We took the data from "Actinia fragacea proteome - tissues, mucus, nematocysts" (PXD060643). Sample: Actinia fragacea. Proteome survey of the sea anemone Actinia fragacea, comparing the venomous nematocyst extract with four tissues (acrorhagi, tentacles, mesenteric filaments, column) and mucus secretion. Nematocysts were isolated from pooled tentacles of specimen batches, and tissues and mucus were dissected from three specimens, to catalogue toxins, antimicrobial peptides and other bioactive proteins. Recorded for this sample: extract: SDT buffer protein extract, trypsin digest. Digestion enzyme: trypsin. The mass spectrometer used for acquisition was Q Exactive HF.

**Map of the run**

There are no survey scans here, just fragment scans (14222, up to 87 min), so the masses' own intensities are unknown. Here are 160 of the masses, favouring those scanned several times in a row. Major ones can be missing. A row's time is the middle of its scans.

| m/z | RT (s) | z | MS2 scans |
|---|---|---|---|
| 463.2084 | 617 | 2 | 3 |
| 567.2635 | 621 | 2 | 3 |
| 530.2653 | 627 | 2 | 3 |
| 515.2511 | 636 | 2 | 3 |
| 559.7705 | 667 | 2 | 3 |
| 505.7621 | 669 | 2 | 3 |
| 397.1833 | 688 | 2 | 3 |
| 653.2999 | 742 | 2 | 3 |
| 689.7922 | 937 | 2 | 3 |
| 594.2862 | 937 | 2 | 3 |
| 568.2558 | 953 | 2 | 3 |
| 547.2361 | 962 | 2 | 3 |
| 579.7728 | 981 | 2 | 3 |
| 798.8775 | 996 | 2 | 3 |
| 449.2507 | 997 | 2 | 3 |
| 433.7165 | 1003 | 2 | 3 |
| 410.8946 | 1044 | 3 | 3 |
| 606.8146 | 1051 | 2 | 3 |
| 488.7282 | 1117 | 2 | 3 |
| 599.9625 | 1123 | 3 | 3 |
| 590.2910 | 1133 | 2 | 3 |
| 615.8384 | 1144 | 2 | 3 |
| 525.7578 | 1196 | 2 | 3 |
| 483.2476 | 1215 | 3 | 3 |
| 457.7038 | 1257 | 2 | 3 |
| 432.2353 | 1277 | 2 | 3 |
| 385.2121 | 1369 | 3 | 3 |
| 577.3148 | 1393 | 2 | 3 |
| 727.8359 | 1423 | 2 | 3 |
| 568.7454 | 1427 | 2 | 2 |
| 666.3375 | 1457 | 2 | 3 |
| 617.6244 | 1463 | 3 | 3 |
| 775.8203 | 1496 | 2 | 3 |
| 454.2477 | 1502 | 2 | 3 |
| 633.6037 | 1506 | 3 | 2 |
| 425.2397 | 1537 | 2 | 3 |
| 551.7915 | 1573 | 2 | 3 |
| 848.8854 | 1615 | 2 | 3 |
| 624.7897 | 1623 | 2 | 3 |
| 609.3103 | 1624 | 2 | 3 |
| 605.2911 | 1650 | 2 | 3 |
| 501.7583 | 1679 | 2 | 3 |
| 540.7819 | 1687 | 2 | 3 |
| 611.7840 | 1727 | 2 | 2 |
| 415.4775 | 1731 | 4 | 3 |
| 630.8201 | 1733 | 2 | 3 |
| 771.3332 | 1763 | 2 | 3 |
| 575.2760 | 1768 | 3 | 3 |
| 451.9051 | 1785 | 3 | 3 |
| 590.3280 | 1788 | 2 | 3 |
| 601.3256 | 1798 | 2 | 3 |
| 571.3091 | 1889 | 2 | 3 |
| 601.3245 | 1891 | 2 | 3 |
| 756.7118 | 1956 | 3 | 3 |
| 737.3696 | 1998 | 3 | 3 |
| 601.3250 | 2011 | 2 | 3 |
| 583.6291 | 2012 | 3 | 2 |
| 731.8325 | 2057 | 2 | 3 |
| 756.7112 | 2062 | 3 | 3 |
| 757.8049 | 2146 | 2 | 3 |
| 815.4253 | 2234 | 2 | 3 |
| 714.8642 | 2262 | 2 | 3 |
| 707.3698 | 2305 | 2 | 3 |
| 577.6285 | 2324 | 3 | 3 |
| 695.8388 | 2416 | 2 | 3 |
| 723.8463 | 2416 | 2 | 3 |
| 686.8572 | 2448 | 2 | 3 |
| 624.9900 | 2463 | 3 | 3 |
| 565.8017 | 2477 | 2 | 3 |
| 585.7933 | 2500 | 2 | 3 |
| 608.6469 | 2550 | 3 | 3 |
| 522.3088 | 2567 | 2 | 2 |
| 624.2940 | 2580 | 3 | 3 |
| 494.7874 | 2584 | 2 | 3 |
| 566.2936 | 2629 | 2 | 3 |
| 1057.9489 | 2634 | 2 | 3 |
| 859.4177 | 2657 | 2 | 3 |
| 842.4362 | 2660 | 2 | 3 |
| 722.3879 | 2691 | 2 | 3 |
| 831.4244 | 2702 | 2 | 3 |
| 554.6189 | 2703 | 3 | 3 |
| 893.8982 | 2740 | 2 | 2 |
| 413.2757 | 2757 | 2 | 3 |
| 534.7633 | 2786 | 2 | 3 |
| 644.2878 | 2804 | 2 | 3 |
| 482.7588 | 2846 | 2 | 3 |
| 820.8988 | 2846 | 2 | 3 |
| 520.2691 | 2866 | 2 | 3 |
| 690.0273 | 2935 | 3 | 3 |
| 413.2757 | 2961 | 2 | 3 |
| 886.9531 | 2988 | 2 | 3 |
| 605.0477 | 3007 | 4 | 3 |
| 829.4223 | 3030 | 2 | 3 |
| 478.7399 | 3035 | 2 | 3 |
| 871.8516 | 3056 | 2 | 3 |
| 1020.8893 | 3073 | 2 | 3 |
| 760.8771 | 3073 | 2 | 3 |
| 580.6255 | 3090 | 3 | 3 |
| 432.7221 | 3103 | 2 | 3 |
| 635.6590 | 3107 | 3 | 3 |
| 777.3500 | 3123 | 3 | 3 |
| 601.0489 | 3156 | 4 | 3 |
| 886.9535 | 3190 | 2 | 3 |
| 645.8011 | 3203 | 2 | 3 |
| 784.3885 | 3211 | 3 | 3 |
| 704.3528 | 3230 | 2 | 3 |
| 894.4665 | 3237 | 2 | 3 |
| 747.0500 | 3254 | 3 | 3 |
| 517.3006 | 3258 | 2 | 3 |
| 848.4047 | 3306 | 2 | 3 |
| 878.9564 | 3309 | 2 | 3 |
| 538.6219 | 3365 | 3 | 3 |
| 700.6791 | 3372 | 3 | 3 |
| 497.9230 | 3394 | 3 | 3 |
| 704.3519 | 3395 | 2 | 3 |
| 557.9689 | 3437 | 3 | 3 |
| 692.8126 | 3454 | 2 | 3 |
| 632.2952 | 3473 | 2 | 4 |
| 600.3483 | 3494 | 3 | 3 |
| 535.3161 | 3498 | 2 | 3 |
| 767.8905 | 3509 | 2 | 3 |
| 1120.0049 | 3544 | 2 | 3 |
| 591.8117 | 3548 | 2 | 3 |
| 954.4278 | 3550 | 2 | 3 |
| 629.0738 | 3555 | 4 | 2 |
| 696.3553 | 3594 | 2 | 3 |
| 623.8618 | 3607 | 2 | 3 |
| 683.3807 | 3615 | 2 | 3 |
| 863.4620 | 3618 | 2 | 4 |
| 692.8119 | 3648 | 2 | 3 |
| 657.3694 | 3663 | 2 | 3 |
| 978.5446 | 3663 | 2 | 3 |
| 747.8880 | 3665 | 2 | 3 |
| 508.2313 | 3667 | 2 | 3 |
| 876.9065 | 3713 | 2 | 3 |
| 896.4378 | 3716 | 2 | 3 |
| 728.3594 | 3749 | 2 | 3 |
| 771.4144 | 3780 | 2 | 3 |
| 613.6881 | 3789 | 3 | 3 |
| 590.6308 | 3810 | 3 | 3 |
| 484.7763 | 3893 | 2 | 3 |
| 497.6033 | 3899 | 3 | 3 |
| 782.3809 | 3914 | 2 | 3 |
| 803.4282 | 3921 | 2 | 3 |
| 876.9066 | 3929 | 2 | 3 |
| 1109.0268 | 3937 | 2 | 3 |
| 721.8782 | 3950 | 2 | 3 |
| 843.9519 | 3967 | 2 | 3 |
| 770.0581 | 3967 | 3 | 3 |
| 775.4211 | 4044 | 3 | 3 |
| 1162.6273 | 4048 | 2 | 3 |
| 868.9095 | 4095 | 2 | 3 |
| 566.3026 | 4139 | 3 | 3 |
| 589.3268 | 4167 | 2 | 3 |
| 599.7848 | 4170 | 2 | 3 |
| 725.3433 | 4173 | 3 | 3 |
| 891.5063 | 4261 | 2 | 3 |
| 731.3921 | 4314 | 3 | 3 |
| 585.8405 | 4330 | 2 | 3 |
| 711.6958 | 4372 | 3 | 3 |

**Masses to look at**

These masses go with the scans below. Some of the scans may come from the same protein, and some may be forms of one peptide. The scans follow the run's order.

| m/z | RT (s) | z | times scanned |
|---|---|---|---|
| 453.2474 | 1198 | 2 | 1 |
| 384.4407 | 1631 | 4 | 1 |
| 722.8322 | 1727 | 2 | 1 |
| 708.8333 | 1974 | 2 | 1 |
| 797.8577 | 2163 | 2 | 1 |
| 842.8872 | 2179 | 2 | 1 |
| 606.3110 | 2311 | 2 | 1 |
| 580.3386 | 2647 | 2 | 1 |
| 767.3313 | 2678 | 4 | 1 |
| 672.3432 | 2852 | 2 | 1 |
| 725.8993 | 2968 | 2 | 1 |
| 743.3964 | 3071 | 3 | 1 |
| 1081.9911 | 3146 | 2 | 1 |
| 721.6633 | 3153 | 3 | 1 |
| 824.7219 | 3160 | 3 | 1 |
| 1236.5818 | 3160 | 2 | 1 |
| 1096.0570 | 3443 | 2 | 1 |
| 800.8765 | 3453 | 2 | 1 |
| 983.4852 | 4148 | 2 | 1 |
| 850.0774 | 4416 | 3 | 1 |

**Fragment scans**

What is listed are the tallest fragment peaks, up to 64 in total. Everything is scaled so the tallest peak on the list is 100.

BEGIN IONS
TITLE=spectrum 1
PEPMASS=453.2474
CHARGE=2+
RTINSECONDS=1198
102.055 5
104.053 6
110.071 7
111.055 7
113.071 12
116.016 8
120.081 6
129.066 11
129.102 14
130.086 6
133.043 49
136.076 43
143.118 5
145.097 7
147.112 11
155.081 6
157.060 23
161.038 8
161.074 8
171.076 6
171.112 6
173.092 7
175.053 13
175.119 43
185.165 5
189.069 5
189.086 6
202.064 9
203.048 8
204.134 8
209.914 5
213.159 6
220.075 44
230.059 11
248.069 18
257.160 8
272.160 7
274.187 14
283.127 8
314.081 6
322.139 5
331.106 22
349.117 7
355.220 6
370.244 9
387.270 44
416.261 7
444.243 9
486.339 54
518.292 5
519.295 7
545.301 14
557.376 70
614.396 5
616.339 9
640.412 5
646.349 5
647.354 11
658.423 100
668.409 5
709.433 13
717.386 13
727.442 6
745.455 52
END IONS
Leading candidate: C(cam)STAVLVR
Confidence: almost certain, 99%
Protein: Protocadherin-like protein (LOC116305383, A0A6P8IZC5, Actinia tenebrosa)
Identified fragments: y1 (175.119), y2 (274.187), y3 (387.270), y4 (486.339), y5 (557.376), y6 (658.423), y7 (745.455), b2 (248.069), b3 (349.117), y2-NH3 (257.160), y3-NH3 (370.244), y6-H2O (640.412), y7-H2O (727.442), b2-H2O (230.059), b3-H2O (331.106), a1 (133.043), a2 (220.075), prec-H2O^2+ (444.243), AV-CO internal (143.118), TA-CO internal (145.097), TA-H2O internal (155.081), ST-H2O internal (171.076), AV internal (171.112), TA internal (173.092), VL-CO internal (185.165), ST internal (189.086), VL internal (213.159), TAV internal (272.160)

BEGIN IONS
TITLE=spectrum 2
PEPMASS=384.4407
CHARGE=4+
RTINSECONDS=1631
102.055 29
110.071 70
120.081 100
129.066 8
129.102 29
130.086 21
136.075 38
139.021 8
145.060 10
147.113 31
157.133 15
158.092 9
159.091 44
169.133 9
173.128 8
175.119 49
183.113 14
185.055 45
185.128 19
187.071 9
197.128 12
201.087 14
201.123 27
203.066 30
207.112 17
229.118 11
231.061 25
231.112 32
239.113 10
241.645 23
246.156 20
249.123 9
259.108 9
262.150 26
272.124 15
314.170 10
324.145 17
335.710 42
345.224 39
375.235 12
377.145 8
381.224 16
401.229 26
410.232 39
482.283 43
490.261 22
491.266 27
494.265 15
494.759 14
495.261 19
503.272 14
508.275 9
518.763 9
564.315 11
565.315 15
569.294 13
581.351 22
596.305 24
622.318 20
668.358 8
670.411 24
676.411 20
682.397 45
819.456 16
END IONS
Leading candidate: LDDGEWHTVHVAR
Confidence: almost certain, 99%
Protein: Protocadherin-like protein (LOC116305383, A0A6P8IZC5, Actinia tenebrosa)
Identified fragments: y1 (175.119), y2 (246.156), y3 (345.224), y4 (482.283), y4^2+ (241.645), y5 (581.351), y6 (682.397), y7 (819.456), y7^2+ (410.232), y8^2+ (503.272), y10^2+ (596.305), b2 (229.118), y1-NH3 (158.092), y7-H2O^2+ (401.229), y8-H2O^2+ (494.265), y8-NH3^2+ (494.759), a2 (201.123), imm(E) (102.055), imm(H) (110.071), imm(W) (159.091)

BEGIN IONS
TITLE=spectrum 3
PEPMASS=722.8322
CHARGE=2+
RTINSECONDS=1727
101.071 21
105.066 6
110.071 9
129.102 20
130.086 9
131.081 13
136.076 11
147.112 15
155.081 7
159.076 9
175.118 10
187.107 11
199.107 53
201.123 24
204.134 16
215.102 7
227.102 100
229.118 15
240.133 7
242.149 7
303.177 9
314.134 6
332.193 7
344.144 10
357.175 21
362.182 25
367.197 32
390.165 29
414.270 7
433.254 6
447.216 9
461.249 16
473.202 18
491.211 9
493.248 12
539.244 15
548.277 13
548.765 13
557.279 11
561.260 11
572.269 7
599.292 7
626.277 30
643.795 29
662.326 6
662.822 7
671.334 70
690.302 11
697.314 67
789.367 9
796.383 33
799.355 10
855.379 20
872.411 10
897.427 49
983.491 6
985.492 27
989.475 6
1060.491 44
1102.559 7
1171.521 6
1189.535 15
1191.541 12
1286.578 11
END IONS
Leading candidate: ASPEYTVASGDYGK
Confidence: almost certain, 99%
Protein: Protocadherin-like protein (LOC116305383, A0A6P8IZC5, Actinia tenebrosa)
Identified fragments: y1 (147.112), y2 (204.134), y3 (367.197), y5 (539.244), y6 (626.277), y7 (697.314), y8 (796.383), y9 (897.427), y10 (1060.491), y11 (1189.535), y12 (1286.578), y12^2+ (643.795), b2 (159.076), y1-H2O (129.102), y1-NH3 (130.086), y2-NH3 (187.107), y11-H2O (1171.521), a2 (131.081), SPE internal (314.134), PEY internal (390.165), PEYT internal (491.211), imm(Y) (136.076)

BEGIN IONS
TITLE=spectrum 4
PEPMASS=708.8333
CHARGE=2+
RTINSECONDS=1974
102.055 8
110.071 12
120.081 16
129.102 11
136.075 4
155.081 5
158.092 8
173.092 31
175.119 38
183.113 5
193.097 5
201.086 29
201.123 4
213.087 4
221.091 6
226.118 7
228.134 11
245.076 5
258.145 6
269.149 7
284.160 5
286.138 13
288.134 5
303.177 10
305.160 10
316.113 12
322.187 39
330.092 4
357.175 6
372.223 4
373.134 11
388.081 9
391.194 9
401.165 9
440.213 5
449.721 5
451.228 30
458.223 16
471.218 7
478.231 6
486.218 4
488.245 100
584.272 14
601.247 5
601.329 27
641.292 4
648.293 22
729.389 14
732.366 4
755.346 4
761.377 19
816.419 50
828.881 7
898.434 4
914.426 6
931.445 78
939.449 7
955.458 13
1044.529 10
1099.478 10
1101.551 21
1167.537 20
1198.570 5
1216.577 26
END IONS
Leading candidate: AEDGLDSQLPSER
Confidence: almost certain, 99%
Protein: Protocadherin-like protein (LOC116305383, A0A6P8IZC5, Actinia tenebrosa)
Identified fragments: y1 (175.119), y3 (391.194), y4 (488.245), y5 (601.329), y6 (729.389), y7 (816.419), y8 (931.445), y9 (1044.529), y10 (1101.551), y11 (1216.577), b2 (201.086), b3 (316.113), b4 (373.134), b5 (486.218), b6 (601.247), y1-NH3 (158.092), y4-NH3 (471.218), y8-NH3 (914.426), y11-H2O (1198.570), a2 (173.092), a5 (458.223), ED internal (245.076), DGL internal (286.138), DGLD internal (401.165), imm(E) (102.055)

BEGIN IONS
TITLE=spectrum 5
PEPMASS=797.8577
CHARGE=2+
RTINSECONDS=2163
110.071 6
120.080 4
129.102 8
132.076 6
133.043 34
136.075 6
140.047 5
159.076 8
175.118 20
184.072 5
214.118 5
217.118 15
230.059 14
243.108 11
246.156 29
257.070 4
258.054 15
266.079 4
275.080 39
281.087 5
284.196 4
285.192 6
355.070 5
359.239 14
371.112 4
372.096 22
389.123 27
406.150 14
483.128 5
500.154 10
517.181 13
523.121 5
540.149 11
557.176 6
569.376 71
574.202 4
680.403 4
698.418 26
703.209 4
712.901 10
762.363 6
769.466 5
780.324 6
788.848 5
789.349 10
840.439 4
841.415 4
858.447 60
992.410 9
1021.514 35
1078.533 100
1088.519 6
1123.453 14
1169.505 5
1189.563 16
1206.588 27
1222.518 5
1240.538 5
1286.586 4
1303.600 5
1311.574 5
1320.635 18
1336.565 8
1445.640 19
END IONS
Leading candidate: C(cam)NNQGYC(cam)EPLLAR
Confidence: almost certain, 99%
Protein: Protocadherin-like protein (LOC116305383, A0A6P8IZC5, Actinia tenebrosa)
Identified fragments: y1 (175.118), y2 (246.156), y3 (359.239), y5 (569.376), y6 (698.418), y7 (858.447), y8 (1021.514), y9 (1078.533), y10 (1206.588), y11 (1320.635), b2 (275.080), b3 (389.123), b4 (517.181), b5 (574.202), y6-H2O (680.403), y7-H2O (840.439), y7-NH3 (841.415), y10-NH3 (1189.563), y11-NH3 (1303.600), b2-H2O (257.070), b2-NH3 (258.054), b3-H2O (371.112), b3-NH3 (372.096), b4-NH3 (500.154), b5-NH3 (557.176), a1 (133.043), prec-H2O^2+ (788.848), prec-NH3^2+ (789.349), NQ internal (243.108), imm(Y) (136.075)

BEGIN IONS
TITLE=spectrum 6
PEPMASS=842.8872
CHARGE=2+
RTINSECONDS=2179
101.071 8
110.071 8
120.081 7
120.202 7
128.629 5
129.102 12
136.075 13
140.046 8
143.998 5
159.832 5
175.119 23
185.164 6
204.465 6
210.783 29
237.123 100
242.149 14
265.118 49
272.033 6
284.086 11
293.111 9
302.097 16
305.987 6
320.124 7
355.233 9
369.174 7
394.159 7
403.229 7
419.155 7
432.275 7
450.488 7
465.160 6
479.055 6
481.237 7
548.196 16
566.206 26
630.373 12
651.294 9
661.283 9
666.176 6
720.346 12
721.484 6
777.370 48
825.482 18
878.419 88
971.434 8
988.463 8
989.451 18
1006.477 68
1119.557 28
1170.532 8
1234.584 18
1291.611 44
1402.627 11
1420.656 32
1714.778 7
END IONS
Leading candidate: TYEGDIQTGSTELDR
Confidence: almost certain, 99%
Protein: Protocadherin-like protein (LOC116305383, A0A6P8IZC5, Actinia tenebrosa)
Identified fragments: y1 (175.119), y3 (403.229), y6 (720.346), y7 (777.370), y8 (878.419), y9 (1006.477), y10 (1119.557), y11 (1234.584), y12 (1291.611), y13 (1420.656), b2 (265.118), b3 (394.159), b5 (566.206), y9-H2O (988.463), y9-NH3 (989.451), y13-H2O (1402.627), b5-H2O (548.196), b6-H2O (661.283), a2 (237.123), IQ internal (242.149), EGD-H2O internal (284.086), YE internal (293.111), EGD internal (302.097), YEGD internal (465.160), imm(Q) (101.071), imm(Y) (136.075)

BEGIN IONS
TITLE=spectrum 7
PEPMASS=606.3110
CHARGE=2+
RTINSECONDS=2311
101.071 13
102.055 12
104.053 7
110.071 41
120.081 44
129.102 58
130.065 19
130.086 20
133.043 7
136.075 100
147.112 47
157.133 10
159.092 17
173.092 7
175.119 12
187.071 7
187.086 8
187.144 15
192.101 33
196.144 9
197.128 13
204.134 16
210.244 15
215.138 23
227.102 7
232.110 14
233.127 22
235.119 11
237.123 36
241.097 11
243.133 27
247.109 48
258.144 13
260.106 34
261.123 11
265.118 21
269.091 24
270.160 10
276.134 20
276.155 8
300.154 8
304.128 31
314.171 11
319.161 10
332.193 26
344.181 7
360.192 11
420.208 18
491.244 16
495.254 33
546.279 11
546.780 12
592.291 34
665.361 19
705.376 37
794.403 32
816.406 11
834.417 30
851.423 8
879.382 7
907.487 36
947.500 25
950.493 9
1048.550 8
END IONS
Leading candidate: YTLEITATDGK
Confidence: almost certain, 99%
Protein: Protocadherin-like protein (LOC116305383, A0A6P8IZC5, Actinia tenebrosa)
Identified fragments: y1 (147.112), y2 (204.134), y3 (319.161), y4 (420.208), y5 (491.244), y6 (592.291), y7 (705.376), y8 (834.417), y9 (947.500), y10 (1048.550), b2 (265.118), y1-H2O (129.102), y1-NH3 (130.086), y8-H2O (816.406), b2-H2O (247.109), b3-H2O (360.192), a2 (237.123), TLE internal (344.181), imm(E) (102.055), imm(Y) (136.075)

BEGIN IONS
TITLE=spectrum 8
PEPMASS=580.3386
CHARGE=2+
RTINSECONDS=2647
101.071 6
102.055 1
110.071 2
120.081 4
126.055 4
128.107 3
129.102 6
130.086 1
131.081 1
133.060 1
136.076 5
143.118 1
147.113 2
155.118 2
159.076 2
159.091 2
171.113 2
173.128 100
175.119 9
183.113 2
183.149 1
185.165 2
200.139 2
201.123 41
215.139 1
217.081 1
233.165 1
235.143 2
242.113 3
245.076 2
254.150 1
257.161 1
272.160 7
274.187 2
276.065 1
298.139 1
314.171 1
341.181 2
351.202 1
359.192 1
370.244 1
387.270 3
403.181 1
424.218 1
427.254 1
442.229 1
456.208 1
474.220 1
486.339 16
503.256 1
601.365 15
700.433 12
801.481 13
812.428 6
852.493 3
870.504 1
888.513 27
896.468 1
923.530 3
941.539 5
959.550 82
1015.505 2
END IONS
Leading candidate: TVASTVDVLVR
Confidence: almost certain, 99%
Protein: Protocadherin-like protein (LOC116305383, A0A6P8IZC5, Actinia tenebrosa)
Identified fragments: y1 (175.119), y2 (274.187), y3 (387.270), y4 (486.339), y5 (601.365), y6 (700.433), y7 (801.481), y8 (888.513), y9 (959.550), b2 (201.123), b3 (272.160), b4 (359.192), y2-NH3 (257.161), y3-NH3 (370.244), y8-H2O (870.504), y9-H2O (941.539), b2-H2O (183.113), b3-H2O (254.150), b4-H2O (341.181), b5-H2O (442.229), a2 (173.128), AS-CO internal (131.081), VA-CO internal (143.118), AS internal (159.076), VA internal (171.113), VDV internal (314.171), STVD internal (403.181), VDVL internal (427.254)

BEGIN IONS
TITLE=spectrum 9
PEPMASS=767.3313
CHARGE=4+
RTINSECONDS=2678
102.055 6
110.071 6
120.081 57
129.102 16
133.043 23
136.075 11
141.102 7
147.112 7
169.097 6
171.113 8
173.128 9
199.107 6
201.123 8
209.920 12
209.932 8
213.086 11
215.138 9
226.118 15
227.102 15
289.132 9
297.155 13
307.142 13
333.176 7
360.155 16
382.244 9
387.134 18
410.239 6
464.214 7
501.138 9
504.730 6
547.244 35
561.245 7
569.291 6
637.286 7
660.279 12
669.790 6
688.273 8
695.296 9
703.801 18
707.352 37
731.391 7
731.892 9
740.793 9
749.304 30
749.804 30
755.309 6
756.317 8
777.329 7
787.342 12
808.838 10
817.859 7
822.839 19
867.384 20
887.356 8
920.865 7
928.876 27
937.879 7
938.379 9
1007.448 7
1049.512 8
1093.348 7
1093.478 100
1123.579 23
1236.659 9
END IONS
Leading candidate: C(cam)KPHNPC(cam)LN(deam)GGTC(cam)FETVPEC(cam)PGFVC(cam)K
Confidence: more likely than not, 75%
Protein: Protocadherin-like protein (LOC116305383, A0A6P8IZC5, Actinia tenebrosa), if the peptide is right
Identified fragments: y1 (147.112), y2 (307.142), y6 (707.352), y7 (867.384), y9 (1093.478), y9^2+ (547.244), y24^4+ (695.296), b2 (289.132), b5 (637.286), b8 (1007.448), b13^2+ (749.304), b14^2+ (822.839), b15^2+ (887.356), b16^2+ (937.879), y1-H2O (129.102), b12-H2O^2+ (660.279), b13-NH3^2+ (740.793), b16-H2O^2+ (928.876), a1 (133.043), TV-CO internal (173.128), PE-CO internal (199.107), TV internal (201.123), PE internal (227.102), PEC(cam) internal (387.134), PGFVC(cam) internal (561.245), PEC(cam)PGF internal (688.273), imm(E) (102.055), imm(H) (110.071), imm(F) (120.081), b13^2+ M+1 (749.804), b16^2+ M+1 (938.379)

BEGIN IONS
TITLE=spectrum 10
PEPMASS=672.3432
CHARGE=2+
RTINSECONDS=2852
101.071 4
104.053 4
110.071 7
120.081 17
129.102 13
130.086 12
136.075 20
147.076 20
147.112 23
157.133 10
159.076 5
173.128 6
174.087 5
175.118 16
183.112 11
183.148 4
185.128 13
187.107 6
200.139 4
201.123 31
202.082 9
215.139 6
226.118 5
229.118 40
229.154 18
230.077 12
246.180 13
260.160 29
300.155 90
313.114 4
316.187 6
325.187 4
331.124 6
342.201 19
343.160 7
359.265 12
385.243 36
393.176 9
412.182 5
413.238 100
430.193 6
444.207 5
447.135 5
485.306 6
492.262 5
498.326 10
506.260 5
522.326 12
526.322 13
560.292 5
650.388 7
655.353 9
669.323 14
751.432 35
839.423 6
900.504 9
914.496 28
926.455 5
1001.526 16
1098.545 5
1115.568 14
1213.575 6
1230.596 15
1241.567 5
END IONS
Leading candidate: LDNSYTQYLVK
Confidence: almost certain, 99%
Protein: Protocadherin-like protein (LOC116305383, A0A6P8IZC5, Actinia tenebrosa)
Identified fragments: y1 (147.112), y2 (246.180), y3 (359.265), y4 (522.326), y5 (650.388), y6 (751.432), y7 (914.496), y8 (1001.526), y9 (1115.568), y10 (1230.596), b2 (229.118), b3 (343.160), b4 (430.193), y1-H2O (129.102), y1-NH3 (130.086), y2-NH3 (229.154), y8-H2O^2+ (492.262), y9-NH3 (1098.545), y10-NH3 (1213.575), b4-H2O (412.182), a2 (201.123), YTQ internal (393.176), TQYL internal (506.260), imm(Q) (101.071), imm(Y) (136.075)

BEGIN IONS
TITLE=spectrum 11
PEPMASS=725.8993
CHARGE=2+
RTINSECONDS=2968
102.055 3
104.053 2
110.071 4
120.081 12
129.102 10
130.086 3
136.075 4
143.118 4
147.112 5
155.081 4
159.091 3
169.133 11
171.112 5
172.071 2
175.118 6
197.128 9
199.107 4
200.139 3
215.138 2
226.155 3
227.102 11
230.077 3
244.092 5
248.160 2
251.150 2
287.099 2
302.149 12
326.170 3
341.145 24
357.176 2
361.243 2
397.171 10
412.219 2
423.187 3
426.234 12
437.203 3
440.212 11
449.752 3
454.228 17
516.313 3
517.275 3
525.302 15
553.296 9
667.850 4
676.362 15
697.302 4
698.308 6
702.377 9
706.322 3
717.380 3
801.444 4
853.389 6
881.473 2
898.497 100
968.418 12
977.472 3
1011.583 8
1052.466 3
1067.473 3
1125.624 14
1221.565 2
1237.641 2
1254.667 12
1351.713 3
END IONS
Leading candidate: VPENLPVGEEVLR
Confidence: almost certain, 99%
Protein: Protocadherin-like protein (LOC116305383, A0A6P8IZC5, Actinia tenebrosa)
Identified fragments: y1 (175.118), y4 (516.313), y6 (702.377), y7 (801.444), y8 (898.497), y8^2+ (449.752), y9 (1011.583), y10 (1125.624), y11 (1254.667), y12 (1351.713), y12^2+ (676.362), b2 (197.128), b3 (326.170), b4 (440.212), b5 (553.296), y8-NH3 (881.473), y11-NH3 (1237.641), y12-NH3^2+ (667.850), b4-NH3 (423.187), a2 (169.133), a4 (412.219), a5 (525.302), prec-NH3^2+ (717.380), PE-CO internal (199.107), PE internal (227.102), EN internal (244.092), PEN internal (341.145), ENL internal (357.176), PENL internal (454.228), imm(E) (102.055)

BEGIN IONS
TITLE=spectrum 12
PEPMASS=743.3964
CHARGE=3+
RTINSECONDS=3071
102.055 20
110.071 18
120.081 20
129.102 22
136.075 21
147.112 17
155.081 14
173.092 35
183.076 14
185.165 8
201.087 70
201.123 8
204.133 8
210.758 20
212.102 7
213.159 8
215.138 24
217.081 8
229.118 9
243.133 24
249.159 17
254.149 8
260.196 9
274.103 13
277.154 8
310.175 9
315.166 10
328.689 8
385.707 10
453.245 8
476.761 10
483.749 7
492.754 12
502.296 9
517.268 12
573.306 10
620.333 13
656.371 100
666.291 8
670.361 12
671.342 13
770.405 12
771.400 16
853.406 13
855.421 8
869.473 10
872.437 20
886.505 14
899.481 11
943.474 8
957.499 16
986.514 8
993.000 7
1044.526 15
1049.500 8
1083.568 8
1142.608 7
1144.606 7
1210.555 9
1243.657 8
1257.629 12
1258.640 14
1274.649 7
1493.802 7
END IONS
Leading candidate: EAIPWHHLVVTATDPGGLEGK at M+1
Confidence: more likely than not, 80%
Protein: Protocadherin-like protein (LOC116305383, A0A6P8IZC5, Actinia tenebrosa), if the peptide is right
Identified fragments: y1 (147.112), y2 (204.133), y13 (1243.657), y15 (1493.802), y18^2+ (957.499), b2 (201.087), b8^2+ (492.754), b9 (1083.568), y1-H2O (129.102), y3-H2O (315.166), y9-H2O (855.421), y14-NH3^2+ (670.361), b2-H2O (183.076), b7-H2O (853.406), b8-H2O^2+ (483.749), a1 (102.055), a2 (173.092), PGG internal (212.102), PWHHL internal (671.342), PWHHLV internal (770.405), imm(H) (110.071)

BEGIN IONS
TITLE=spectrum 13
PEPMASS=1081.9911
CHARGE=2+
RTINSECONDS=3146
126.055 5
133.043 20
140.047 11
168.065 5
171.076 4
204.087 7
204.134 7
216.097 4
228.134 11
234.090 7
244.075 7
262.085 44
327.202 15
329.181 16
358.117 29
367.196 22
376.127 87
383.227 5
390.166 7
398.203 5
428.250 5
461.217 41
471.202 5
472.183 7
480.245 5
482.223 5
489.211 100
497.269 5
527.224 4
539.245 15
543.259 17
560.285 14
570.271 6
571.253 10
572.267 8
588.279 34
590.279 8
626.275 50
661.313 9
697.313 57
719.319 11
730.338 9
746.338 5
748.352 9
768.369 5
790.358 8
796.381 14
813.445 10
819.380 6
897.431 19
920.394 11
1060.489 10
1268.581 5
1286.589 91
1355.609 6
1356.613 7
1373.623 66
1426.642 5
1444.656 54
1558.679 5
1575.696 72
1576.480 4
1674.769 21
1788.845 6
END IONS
Compared with scan 3, this peptide measures about 718.32 Da heavier. The peaks in common include scan 3's y3, y5, y6, y7, y8, y9, y10 and y12.
Leading candidate: C(cam)TNLVMASPEYTVASGDYGK
Confidence: almost certain, 99%
Protein: Protocadherin-like protein (LOC116305383, A0A6P8IZC5, Actinia tenebrosa)
Identified fragments: y2 (204.134), y3 (367.196), y4 (482.223), y5 (539.245), y6 (626.275), y7 (697.313), y8 (796.381), y9 (897.431), y10 (1060.489), y12 (1286.589), y13 (1373.623), y14 (1444.656), y15 (1575.696), y16 (1674.769), b2 (262.085), b3 (376.127), b4 (489.211), b5 (588.279), b6 (719.319), b7 (790.358), y12-H2O (1268.581), y13-H2O (1355.609), y14-H2O (1426.642), y15-NH3 (1558.679), b2-H2O (244.075), b3-H2O (358.117), b4-H2O (471.202), b4-NH3 (472.183), b5-H2O (570.271), b5-NH3 (571.253), a1 (133.043), a2 (234.090), a4 (461.217), a5 (560.285), TN internal (216.097), NL internal (228.134), NLV internal (327.202), TNL internal (329.181), PEY internal (390.166), TNLV internal (428.250), PEYTV internal (590.279), PEYTVA internal (661.313), y13-H2O M+1 (1356.613)

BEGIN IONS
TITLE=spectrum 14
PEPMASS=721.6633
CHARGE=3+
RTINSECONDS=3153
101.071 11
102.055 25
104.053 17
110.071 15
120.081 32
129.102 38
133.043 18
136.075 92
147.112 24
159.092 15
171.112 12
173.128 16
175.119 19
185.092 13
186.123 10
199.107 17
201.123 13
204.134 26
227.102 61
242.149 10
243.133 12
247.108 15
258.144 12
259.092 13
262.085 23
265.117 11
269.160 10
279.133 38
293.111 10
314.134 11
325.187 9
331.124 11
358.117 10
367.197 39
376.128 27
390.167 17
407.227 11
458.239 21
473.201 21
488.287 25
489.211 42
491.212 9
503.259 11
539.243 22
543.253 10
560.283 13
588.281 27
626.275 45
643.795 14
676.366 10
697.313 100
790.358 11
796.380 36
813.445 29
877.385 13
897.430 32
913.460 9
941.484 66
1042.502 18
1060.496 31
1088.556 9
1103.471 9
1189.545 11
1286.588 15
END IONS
The same neutral mass as scan 13, in a different charge state and at about the same time. Shared peaks include that scan's y3, y5, y6, y7, y8, y9, y10 and y12.
Leading candidate: C(cam)TNLVMASPEYTVASGDYGK
Confidence: almost certain, 99%
Protein: Protocadherin-like protein (LOC116305383, A0A6P8IZC5, Actinia tenebrosa)
Identified fragments: y1 (147.112), y2 (204.134), y3 (367.197), y5 (539.243), y6 (626.275), y7 (697.313), y8 (796.380), y9 (897.430), y10 (1060.496), y11 (1189.545), y12 (1286.588), y12^2+ (643.795), b2 (262.085), b3 (376.128), b4 (489.211), b5 (588.281), b7 (790.358), b8 (877.385), y1-H2O (129.102), y2-H2O (186.123), b3-H2O (358.117), a1 (133.043), a5 (560.283), VA internal (171.112), TV-CO internal (173.128), SP internal (185.092), PE-CO internal (199.107), TV internal (201.123), PE internal (227.102), YT-H2O internal (247.108), VAS internal (258.144), YT internal (265.117), EY internal (293.111), SPE internal (314.134), ASGD internal (331.124), PEY internal (390.167), NLVM internal (458.239), PEYT internal (491.212), imm(E) (102.055), imm(M) (104.053), imm(Y) (136.075)

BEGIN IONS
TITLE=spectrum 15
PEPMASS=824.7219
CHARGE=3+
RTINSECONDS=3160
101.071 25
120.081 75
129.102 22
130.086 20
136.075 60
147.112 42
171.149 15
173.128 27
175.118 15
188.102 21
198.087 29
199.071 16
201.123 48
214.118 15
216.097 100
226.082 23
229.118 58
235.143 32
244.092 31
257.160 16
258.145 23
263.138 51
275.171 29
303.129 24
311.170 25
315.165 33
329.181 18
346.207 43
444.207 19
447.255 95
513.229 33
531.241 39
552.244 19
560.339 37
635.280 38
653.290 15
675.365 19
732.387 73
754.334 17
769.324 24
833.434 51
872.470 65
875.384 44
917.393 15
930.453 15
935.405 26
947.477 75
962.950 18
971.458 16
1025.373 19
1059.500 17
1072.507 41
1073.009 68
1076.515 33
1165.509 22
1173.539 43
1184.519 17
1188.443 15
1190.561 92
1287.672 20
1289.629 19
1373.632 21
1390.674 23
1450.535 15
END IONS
Leading candidate: LDSQSPGSYFTVNENTGDITAQK
Confidence: almost certain, 99%
Protein: Protocadherin-like protein (LOC116305383, A0A6P8IZC5, Actinia tenebrosa)
Identified fragments: y1 (147.112), y2 (275.171), y3 (346.207), y4 (447.255), y5 (560.339), y6 (675.365), y7 (732.387), y8 (833.434), y9 (947.477), y10 (1076.515), y11 (1190.561), y12 (1289.629), y13 (1390.674), y18^2+ (971.458), b2 (229.118), b4 (444.207), b5 (531.241), b9 (935.405), y1-H2O (129.102), y1-NH3 (130.086), y2-H2O (257.160), y2-NH3 (258.145), y3-NH3 (329.181), y9-NH3 (930.453), y10-NH3 (1059.500), y11-NH3 (1173.539), y18-NH3^2+ (962.950), b5-H2O (513.229), b8-H2O (754.334), b9-H2O (917.393), b11-H2O (1165.509), a2 (201.123), SQ-CO internal (188.102), SQ-H2O internal (198.087), VN internal (214.118), SQ internal (216.097), NE-H2O internal (226.082), NE internal (244.092), SQS internal (303.129), TVN internal (315.165), PGSYF internal (552.244), PGSYFT internal (653.290), imm(Q) (101.071), imm(F) (120.081), imm(Y) (136.075)

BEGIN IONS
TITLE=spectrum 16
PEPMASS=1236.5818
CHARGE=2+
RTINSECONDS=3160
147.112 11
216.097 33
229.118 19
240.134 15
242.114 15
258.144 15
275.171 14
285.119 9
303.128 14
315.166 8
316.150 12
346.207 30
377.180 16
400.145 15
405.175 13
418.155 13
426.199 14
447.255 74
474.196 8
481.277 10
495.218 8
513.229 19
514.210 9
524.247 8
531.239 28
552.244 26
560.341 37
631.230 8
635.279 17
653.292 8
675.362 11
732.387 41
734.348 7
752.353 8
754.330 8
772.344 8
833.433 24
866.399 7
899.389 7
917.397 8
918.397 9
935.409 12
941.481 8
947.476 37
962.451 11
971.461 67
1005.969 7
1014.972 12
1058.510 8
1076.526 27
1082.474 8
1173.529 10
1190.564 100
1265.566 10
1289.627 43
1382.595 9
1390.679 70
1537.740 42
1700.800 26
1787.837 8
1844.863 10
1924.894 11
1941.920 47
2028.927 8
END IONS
Same neutral mass as scan 15, in a different charge state and at about the same time. Recurring here: scan 15's y7, y8, y9, y10, y11, y12, y13 and y18^2+.
Leading candidate: LDSQSPGSYFTVNENTGDITAQK
Confidence: almost certain, 99%
Protein: Protocadherin-like protein (LOC116305383, A0A6P8IZC5, Actinia tenebrosa)
Identified fragments: y1 (147.112), y2 (275.171), y3 (346.207), y4 (447.255), y5 (560.341), y6 (675.362), y7 (732.387), y8 (833.433), y9 (947.476), y10 (1076.526), y11 (1190.564), y12 (1289.627), y13 (1390.679), y14 (1537.740), y15 (1700.800), y16 (1787.837), y17 (1844.863), y18 (1941.920), y18^2+ (971.461), y19 (2028.927), y19^2+ (1014.972), b2 (229.118), b3 (316.150), b5 (531.239), b8 (772.344), b9 (935.409), b10 (1082.474), y2-NH3 (258.144), y10-H2O (1058.510), y11-NH3 (1173.529), y18-NH3 (1924.894), y18-H2O^2+ (962.451), y19-H2O^2+ (1005.969), b4-H2O (426.199), b5-H2O (513.229), b5-NH3 (514.210), b8-H2O (754.330), b9-H2O (917.397), b12-NH3 (1265.566), SQ internal (216.097), SPG internal (242.114), SQS-H2O internal (285.119), SQS internal (303.128), TVN internal (315.166), PGSY internal (405.175), DSQS internal (418.155), PGSYF internal (552.244), PGSYFT internal (653.292)

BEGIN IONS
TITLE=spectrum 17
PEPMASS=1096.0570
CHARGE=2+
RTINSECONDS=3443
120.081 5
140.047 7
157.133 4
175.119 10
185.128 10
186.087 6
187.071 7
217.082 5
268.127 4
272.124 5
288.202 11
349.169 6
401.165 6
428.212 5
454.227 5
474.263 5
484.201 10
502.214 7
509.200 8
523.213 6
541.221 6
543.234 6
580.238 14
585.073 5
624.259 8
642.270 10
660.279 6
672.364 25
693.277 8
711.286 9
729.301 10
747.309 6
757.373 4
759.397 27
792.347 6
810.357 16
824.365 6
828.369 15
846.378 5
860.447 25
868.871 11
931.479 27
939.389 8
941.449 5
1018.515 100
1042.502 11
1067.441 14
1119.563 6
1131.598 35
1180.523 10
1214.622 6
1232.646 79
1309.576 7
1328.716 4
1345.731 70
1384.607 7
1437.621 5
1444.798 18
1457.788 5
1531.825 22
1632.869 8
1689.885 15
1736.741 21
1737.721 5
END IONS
Leading candidate: EGVDTGTSVLTISATSPTGEIR
Confidence: almost certain, 99%
Protein: Protocadherin-like protein (LOC116305383, A0A6P8IZC5, Actinia tenebrosa)
Identified fragments: y1 (175.119), y2 (288.202), y4 (474.263), y6 (672.364), y7 (759.397), y8 (860.447), y9 (931.479), y10 (1018.515), y11 (1131.598), y12 (1232.646), y13 (1345.731), y14 (1444.798), y15 (1531.825), y16 (1632.869), y17 (1689.885), b2 (187.071), b4 (401.165), b5 (502.214), b7 (660.279), b8 (747.309), b9 (846.378), y12-H2O (1214.622), y13-NH3 (1328.716), b3-H2O (268.127), b5-H2O (484.201), b6-H2O (541.221), b7-H2O (642.270), b8-H2O (729.301), b9-H2O (828.369), b10-H2O (941.449), b11-H2O (1042.502), DT internal (217.082), GVD internal (272.124)

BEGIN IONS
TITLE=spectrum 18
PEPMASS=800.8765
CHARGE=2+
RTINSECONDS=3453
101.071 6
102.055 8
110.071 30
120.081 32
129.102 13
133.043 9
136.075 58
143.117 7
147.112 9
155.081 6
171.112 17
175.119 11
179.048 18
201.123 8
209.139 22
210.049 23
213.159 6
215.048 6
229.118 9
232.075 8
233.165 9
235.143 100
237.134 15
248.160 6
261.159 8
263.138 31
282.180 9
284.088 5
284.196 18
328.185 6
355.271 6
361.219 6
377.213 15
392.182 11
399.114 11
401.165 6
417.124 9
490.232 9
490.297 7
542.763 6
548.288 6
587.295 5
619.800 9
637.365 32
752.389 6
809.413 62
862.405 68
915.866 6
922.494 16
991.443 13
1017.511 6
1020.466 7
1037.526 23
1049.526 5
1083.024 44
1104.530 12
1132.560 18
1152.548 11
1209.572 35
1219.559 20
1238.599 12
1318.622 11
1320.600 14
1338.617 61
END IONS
Leading candidate: YVEGDDIGDFITTR
Confidence: almost certain, 99%
Protein: Protocadherin-like protein (LOC116305383, A0A6P8IZC5, Actinia tenebrosa)
Identified fragments: y1 (175.119), y3 (377.213), y4 (490.297), y5 (637.365), y6 (752.389), y7 (809.413), y8 (922.494), y9 (1037.526), y10 (1152.548), y11 (1209.572), y12 (1338.617), b2 (263.138), b3 (392.182), y12-H2O (1320.600), a2 (235.143), VE-CO internal (201.123), VE internal (229.118), FI-CO internal (233.165), FI internal (261.159), VEGD internal (401.165), EGDD internal (417.124), imm(E) (102.055), imm(F) (120.081), imm(Y) (136.075)
Further peaks fit a co-eluting peptide: AVLVDLEPGTMDSVR, 2+, precursor 801.41. Ions: b2 (171.112), b3 (284.196), y3 (361.219), y8 (862.405), y9 (991.443), y10 (1104.530), y11 (1219.559), y12 (1318.622)

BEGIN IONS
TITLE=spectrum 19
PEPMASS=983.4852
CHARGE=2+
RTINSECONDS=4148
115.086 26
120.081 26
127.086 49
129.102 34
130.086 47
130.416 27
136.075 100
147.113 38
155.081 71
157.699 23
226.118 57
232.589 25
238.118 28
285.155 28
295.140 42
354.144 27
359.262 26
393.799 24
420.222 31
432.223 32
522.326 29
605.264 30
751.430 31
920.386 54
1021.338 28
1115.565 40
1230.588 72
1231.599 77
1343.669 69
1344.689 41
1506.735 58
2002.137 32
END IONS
Against scan 10, the neutral mass is about 622.28 Da heavier. Shared peaks include that scan's y1, y3, y4, y6, y9 and y10.
Leading candidate: GPASFYLDNSYTQYLVK
Confidence: almost certain, 99%
Protein: Protocadherin-like protein (LOC116305383, A0A6P8IZC5, Actinia tenebrosa)
Identified fragments: y1 (147.113), y3 (359.262), y4 (522.326), y6 (751.430), y9 (1115.565), y10 (1230.588), y11 (1343.669), y12 (1506.735), b2 (155.081), b3 (226.118), y1-H2O (129.102), y1-NH3 (130.086), b4-H2O (295.140), b6-H2O (605.264), a2 (127.086), imm(F) (120.081), imm(Y) (136.075), y10 M+1 (1231.599)

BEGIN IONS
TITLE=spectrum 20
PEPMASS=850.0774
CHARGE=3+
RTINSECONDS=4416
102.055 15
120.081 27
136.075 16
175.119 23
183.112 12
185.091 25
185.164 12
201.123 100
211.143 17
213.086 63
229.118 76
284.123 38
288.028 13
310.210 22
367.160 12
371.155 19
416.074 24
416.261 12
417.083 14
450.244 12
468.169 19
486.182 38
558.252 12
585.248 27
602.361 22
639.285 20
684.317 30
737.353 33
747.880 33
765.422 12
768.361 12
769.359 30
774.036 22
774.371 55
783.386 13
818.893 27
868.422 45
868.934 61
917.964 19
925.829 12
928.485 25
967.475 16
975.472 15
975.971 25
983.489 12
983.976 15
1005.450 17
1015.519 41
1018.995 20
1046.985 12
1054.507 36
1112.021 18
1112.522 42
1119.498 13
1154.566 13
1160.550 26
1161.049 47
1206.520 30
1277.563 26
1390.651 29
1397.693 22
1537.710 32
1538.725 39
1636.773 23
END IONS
Leading candidate: VEPDASDVVVFLASNHMGTEFQR
Confidence: almost certain, 99%
Protein: Protocadherin-like protein (LOC116305383, A0A6P8IZC5, Actinia tenebrosa)
Identified fragments: y1 (175.119), y3 (450.244), y6 (737.353), y8 (1005.450), y9 (1119.498), y10 (1206.520), y11 (1277.563), y11^2+ (639.285), y12 (1390.651), y13 (1537.710), y13^2+ (769.359), y14 (1636.773), y14^2+ (818.893), y15^2+ (868.422), y16^2+ (917.964), y17^2+ (975.472), y18^2+ (1018.995), y19^2+ (1054.507), y20^2+ (1112.021), y21^2+ (1160.550), y21^3+ (774.036), b2 (229.118), a2 (201.123), PD-CO internal (185.091), PD internal (213.086), PDA internal (284.123), PDAS internal (371.155), PDASD internal (486.182), PDASDV internal (585.248), imm(E) (102.055), imm(F) (120.081), y21^3+ M+1 (774.371), y17^2+ M+1 (975.971), y20^2+ M+1 (1112.522), y21^2+ M+1 (1161.049), y13 M+1 (1538.725)

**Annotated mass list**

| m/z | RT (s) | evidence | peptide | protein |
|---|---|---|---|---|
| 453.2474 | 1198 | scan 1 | C(cam)STAVLVR | Protocadherin-like protein (A0A6P8IZC5) |
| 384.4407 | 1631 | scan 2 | LDDGEWHTVHVAR | Protocadherin-like protein (A0A6P8IZC5) |
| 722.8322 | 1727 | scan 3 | ASPEYTVASGDYGK | Protocadherin-like protein (A0A6P8IZC5) |
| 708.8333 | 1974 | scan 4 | AEDGLDSQLPSER | Protocadherin-like protein (A0A6P8IZC5) |
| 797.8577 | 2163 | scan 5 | C(cam)NNQGYC(cam)EPLLAR | Protocadherin-like protein (A0A6P8IZC5) |
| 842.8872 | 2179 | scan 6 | TYEGDIQTGSTELDR | Protocadherin-like protein (A0A6P8IZC5) |
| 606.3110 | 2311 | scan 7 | YTLEITATDGK | Protocadherin-like protein (A0A6P8IZC5) |
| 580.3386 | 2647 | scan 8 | TVASTVDVLVR | Protocadherin-like protein (A0A6P8IZC5) |
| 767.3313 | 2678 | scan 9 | C(cam)KPHNPC(cam)LN(deam)GGTC(cam)FETVPEC(cam)PGFVC(cam)K (uncertain) | Protocadherin-like protein (A0A6P8IZC5), if the peptide is right |
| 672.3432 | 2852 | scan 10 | LDNSYTQYLVK | Protocadherin-like protein (A0A6P8IZC5) |
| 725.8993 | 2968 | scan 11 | VPENLPVGEEVLR | Protocadherin-like protein (A0A6P8IZC5) |
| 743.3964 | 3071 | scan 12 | EAIPWHHLVVTATDPGGLEGK at M+1 (uncertain) | Protocadherin-like protein (A0A6P8IZC5), if the peptide is right |
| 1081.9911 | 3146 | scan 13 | C(cam)TNLVMASPEYTVASGDYGK | Protocadherin-like protein (A0A6P8IZC5) |
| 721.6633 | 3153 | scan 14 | C(cam)TNLVMASPEYTVASGDYGK | Protocadherin-like protein (A0A6P8IZC5) |
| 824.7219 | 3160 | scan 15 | LDSQSPGSYFTVNENTGDITAQK | Protocadherin-like protein (A0A6P8IZC5) |
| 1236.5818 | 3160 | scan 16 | LDSQSPGSYFTVNENTGDITAQK | Protocadherin-like protein (A0A6P8IZC5) |
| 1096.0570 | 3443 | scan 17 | EGVDTGTSVLTISATSPTGEIR | Protocadherin-like protein (A0A6P8IZC5) |
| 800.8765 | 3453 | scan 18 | YVEGDDIGDFITTR | Protocadherin-like protein (A0A6P8IZC5) |
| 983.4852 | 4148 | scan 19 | GPASFYLDNSYTQYLVK | Protocadherin-like protein (A0A6P8IZC5) |
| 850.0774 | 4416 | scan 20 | VEPDASDVVVFLASNHMGTEFQR | Protocadherin-like protein (A0A6P8IZC5) |

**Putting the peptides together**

- Scans 1, 2, 3, 4, 5, 6, 7, 8, 10, 11, 13, 14, 15, 16, 17, 18, 19 and 20: 16 peptides of Protocadherin-like protein (LOC116305383, A0A6P8IZC5, Actinia tenebrosa). These scans cover residues 2305-2317, 2459-2480, 2724-2734, 2811-2825, 3086-3098, 3334-3356, 3388-3398, 3515-3534, 3687-3699, 3711-3718, 3808-3820, 3839-3855, 3885-3907 and 4292-4305 of its 4373 residues. Scans 9 and 12 may belong here too.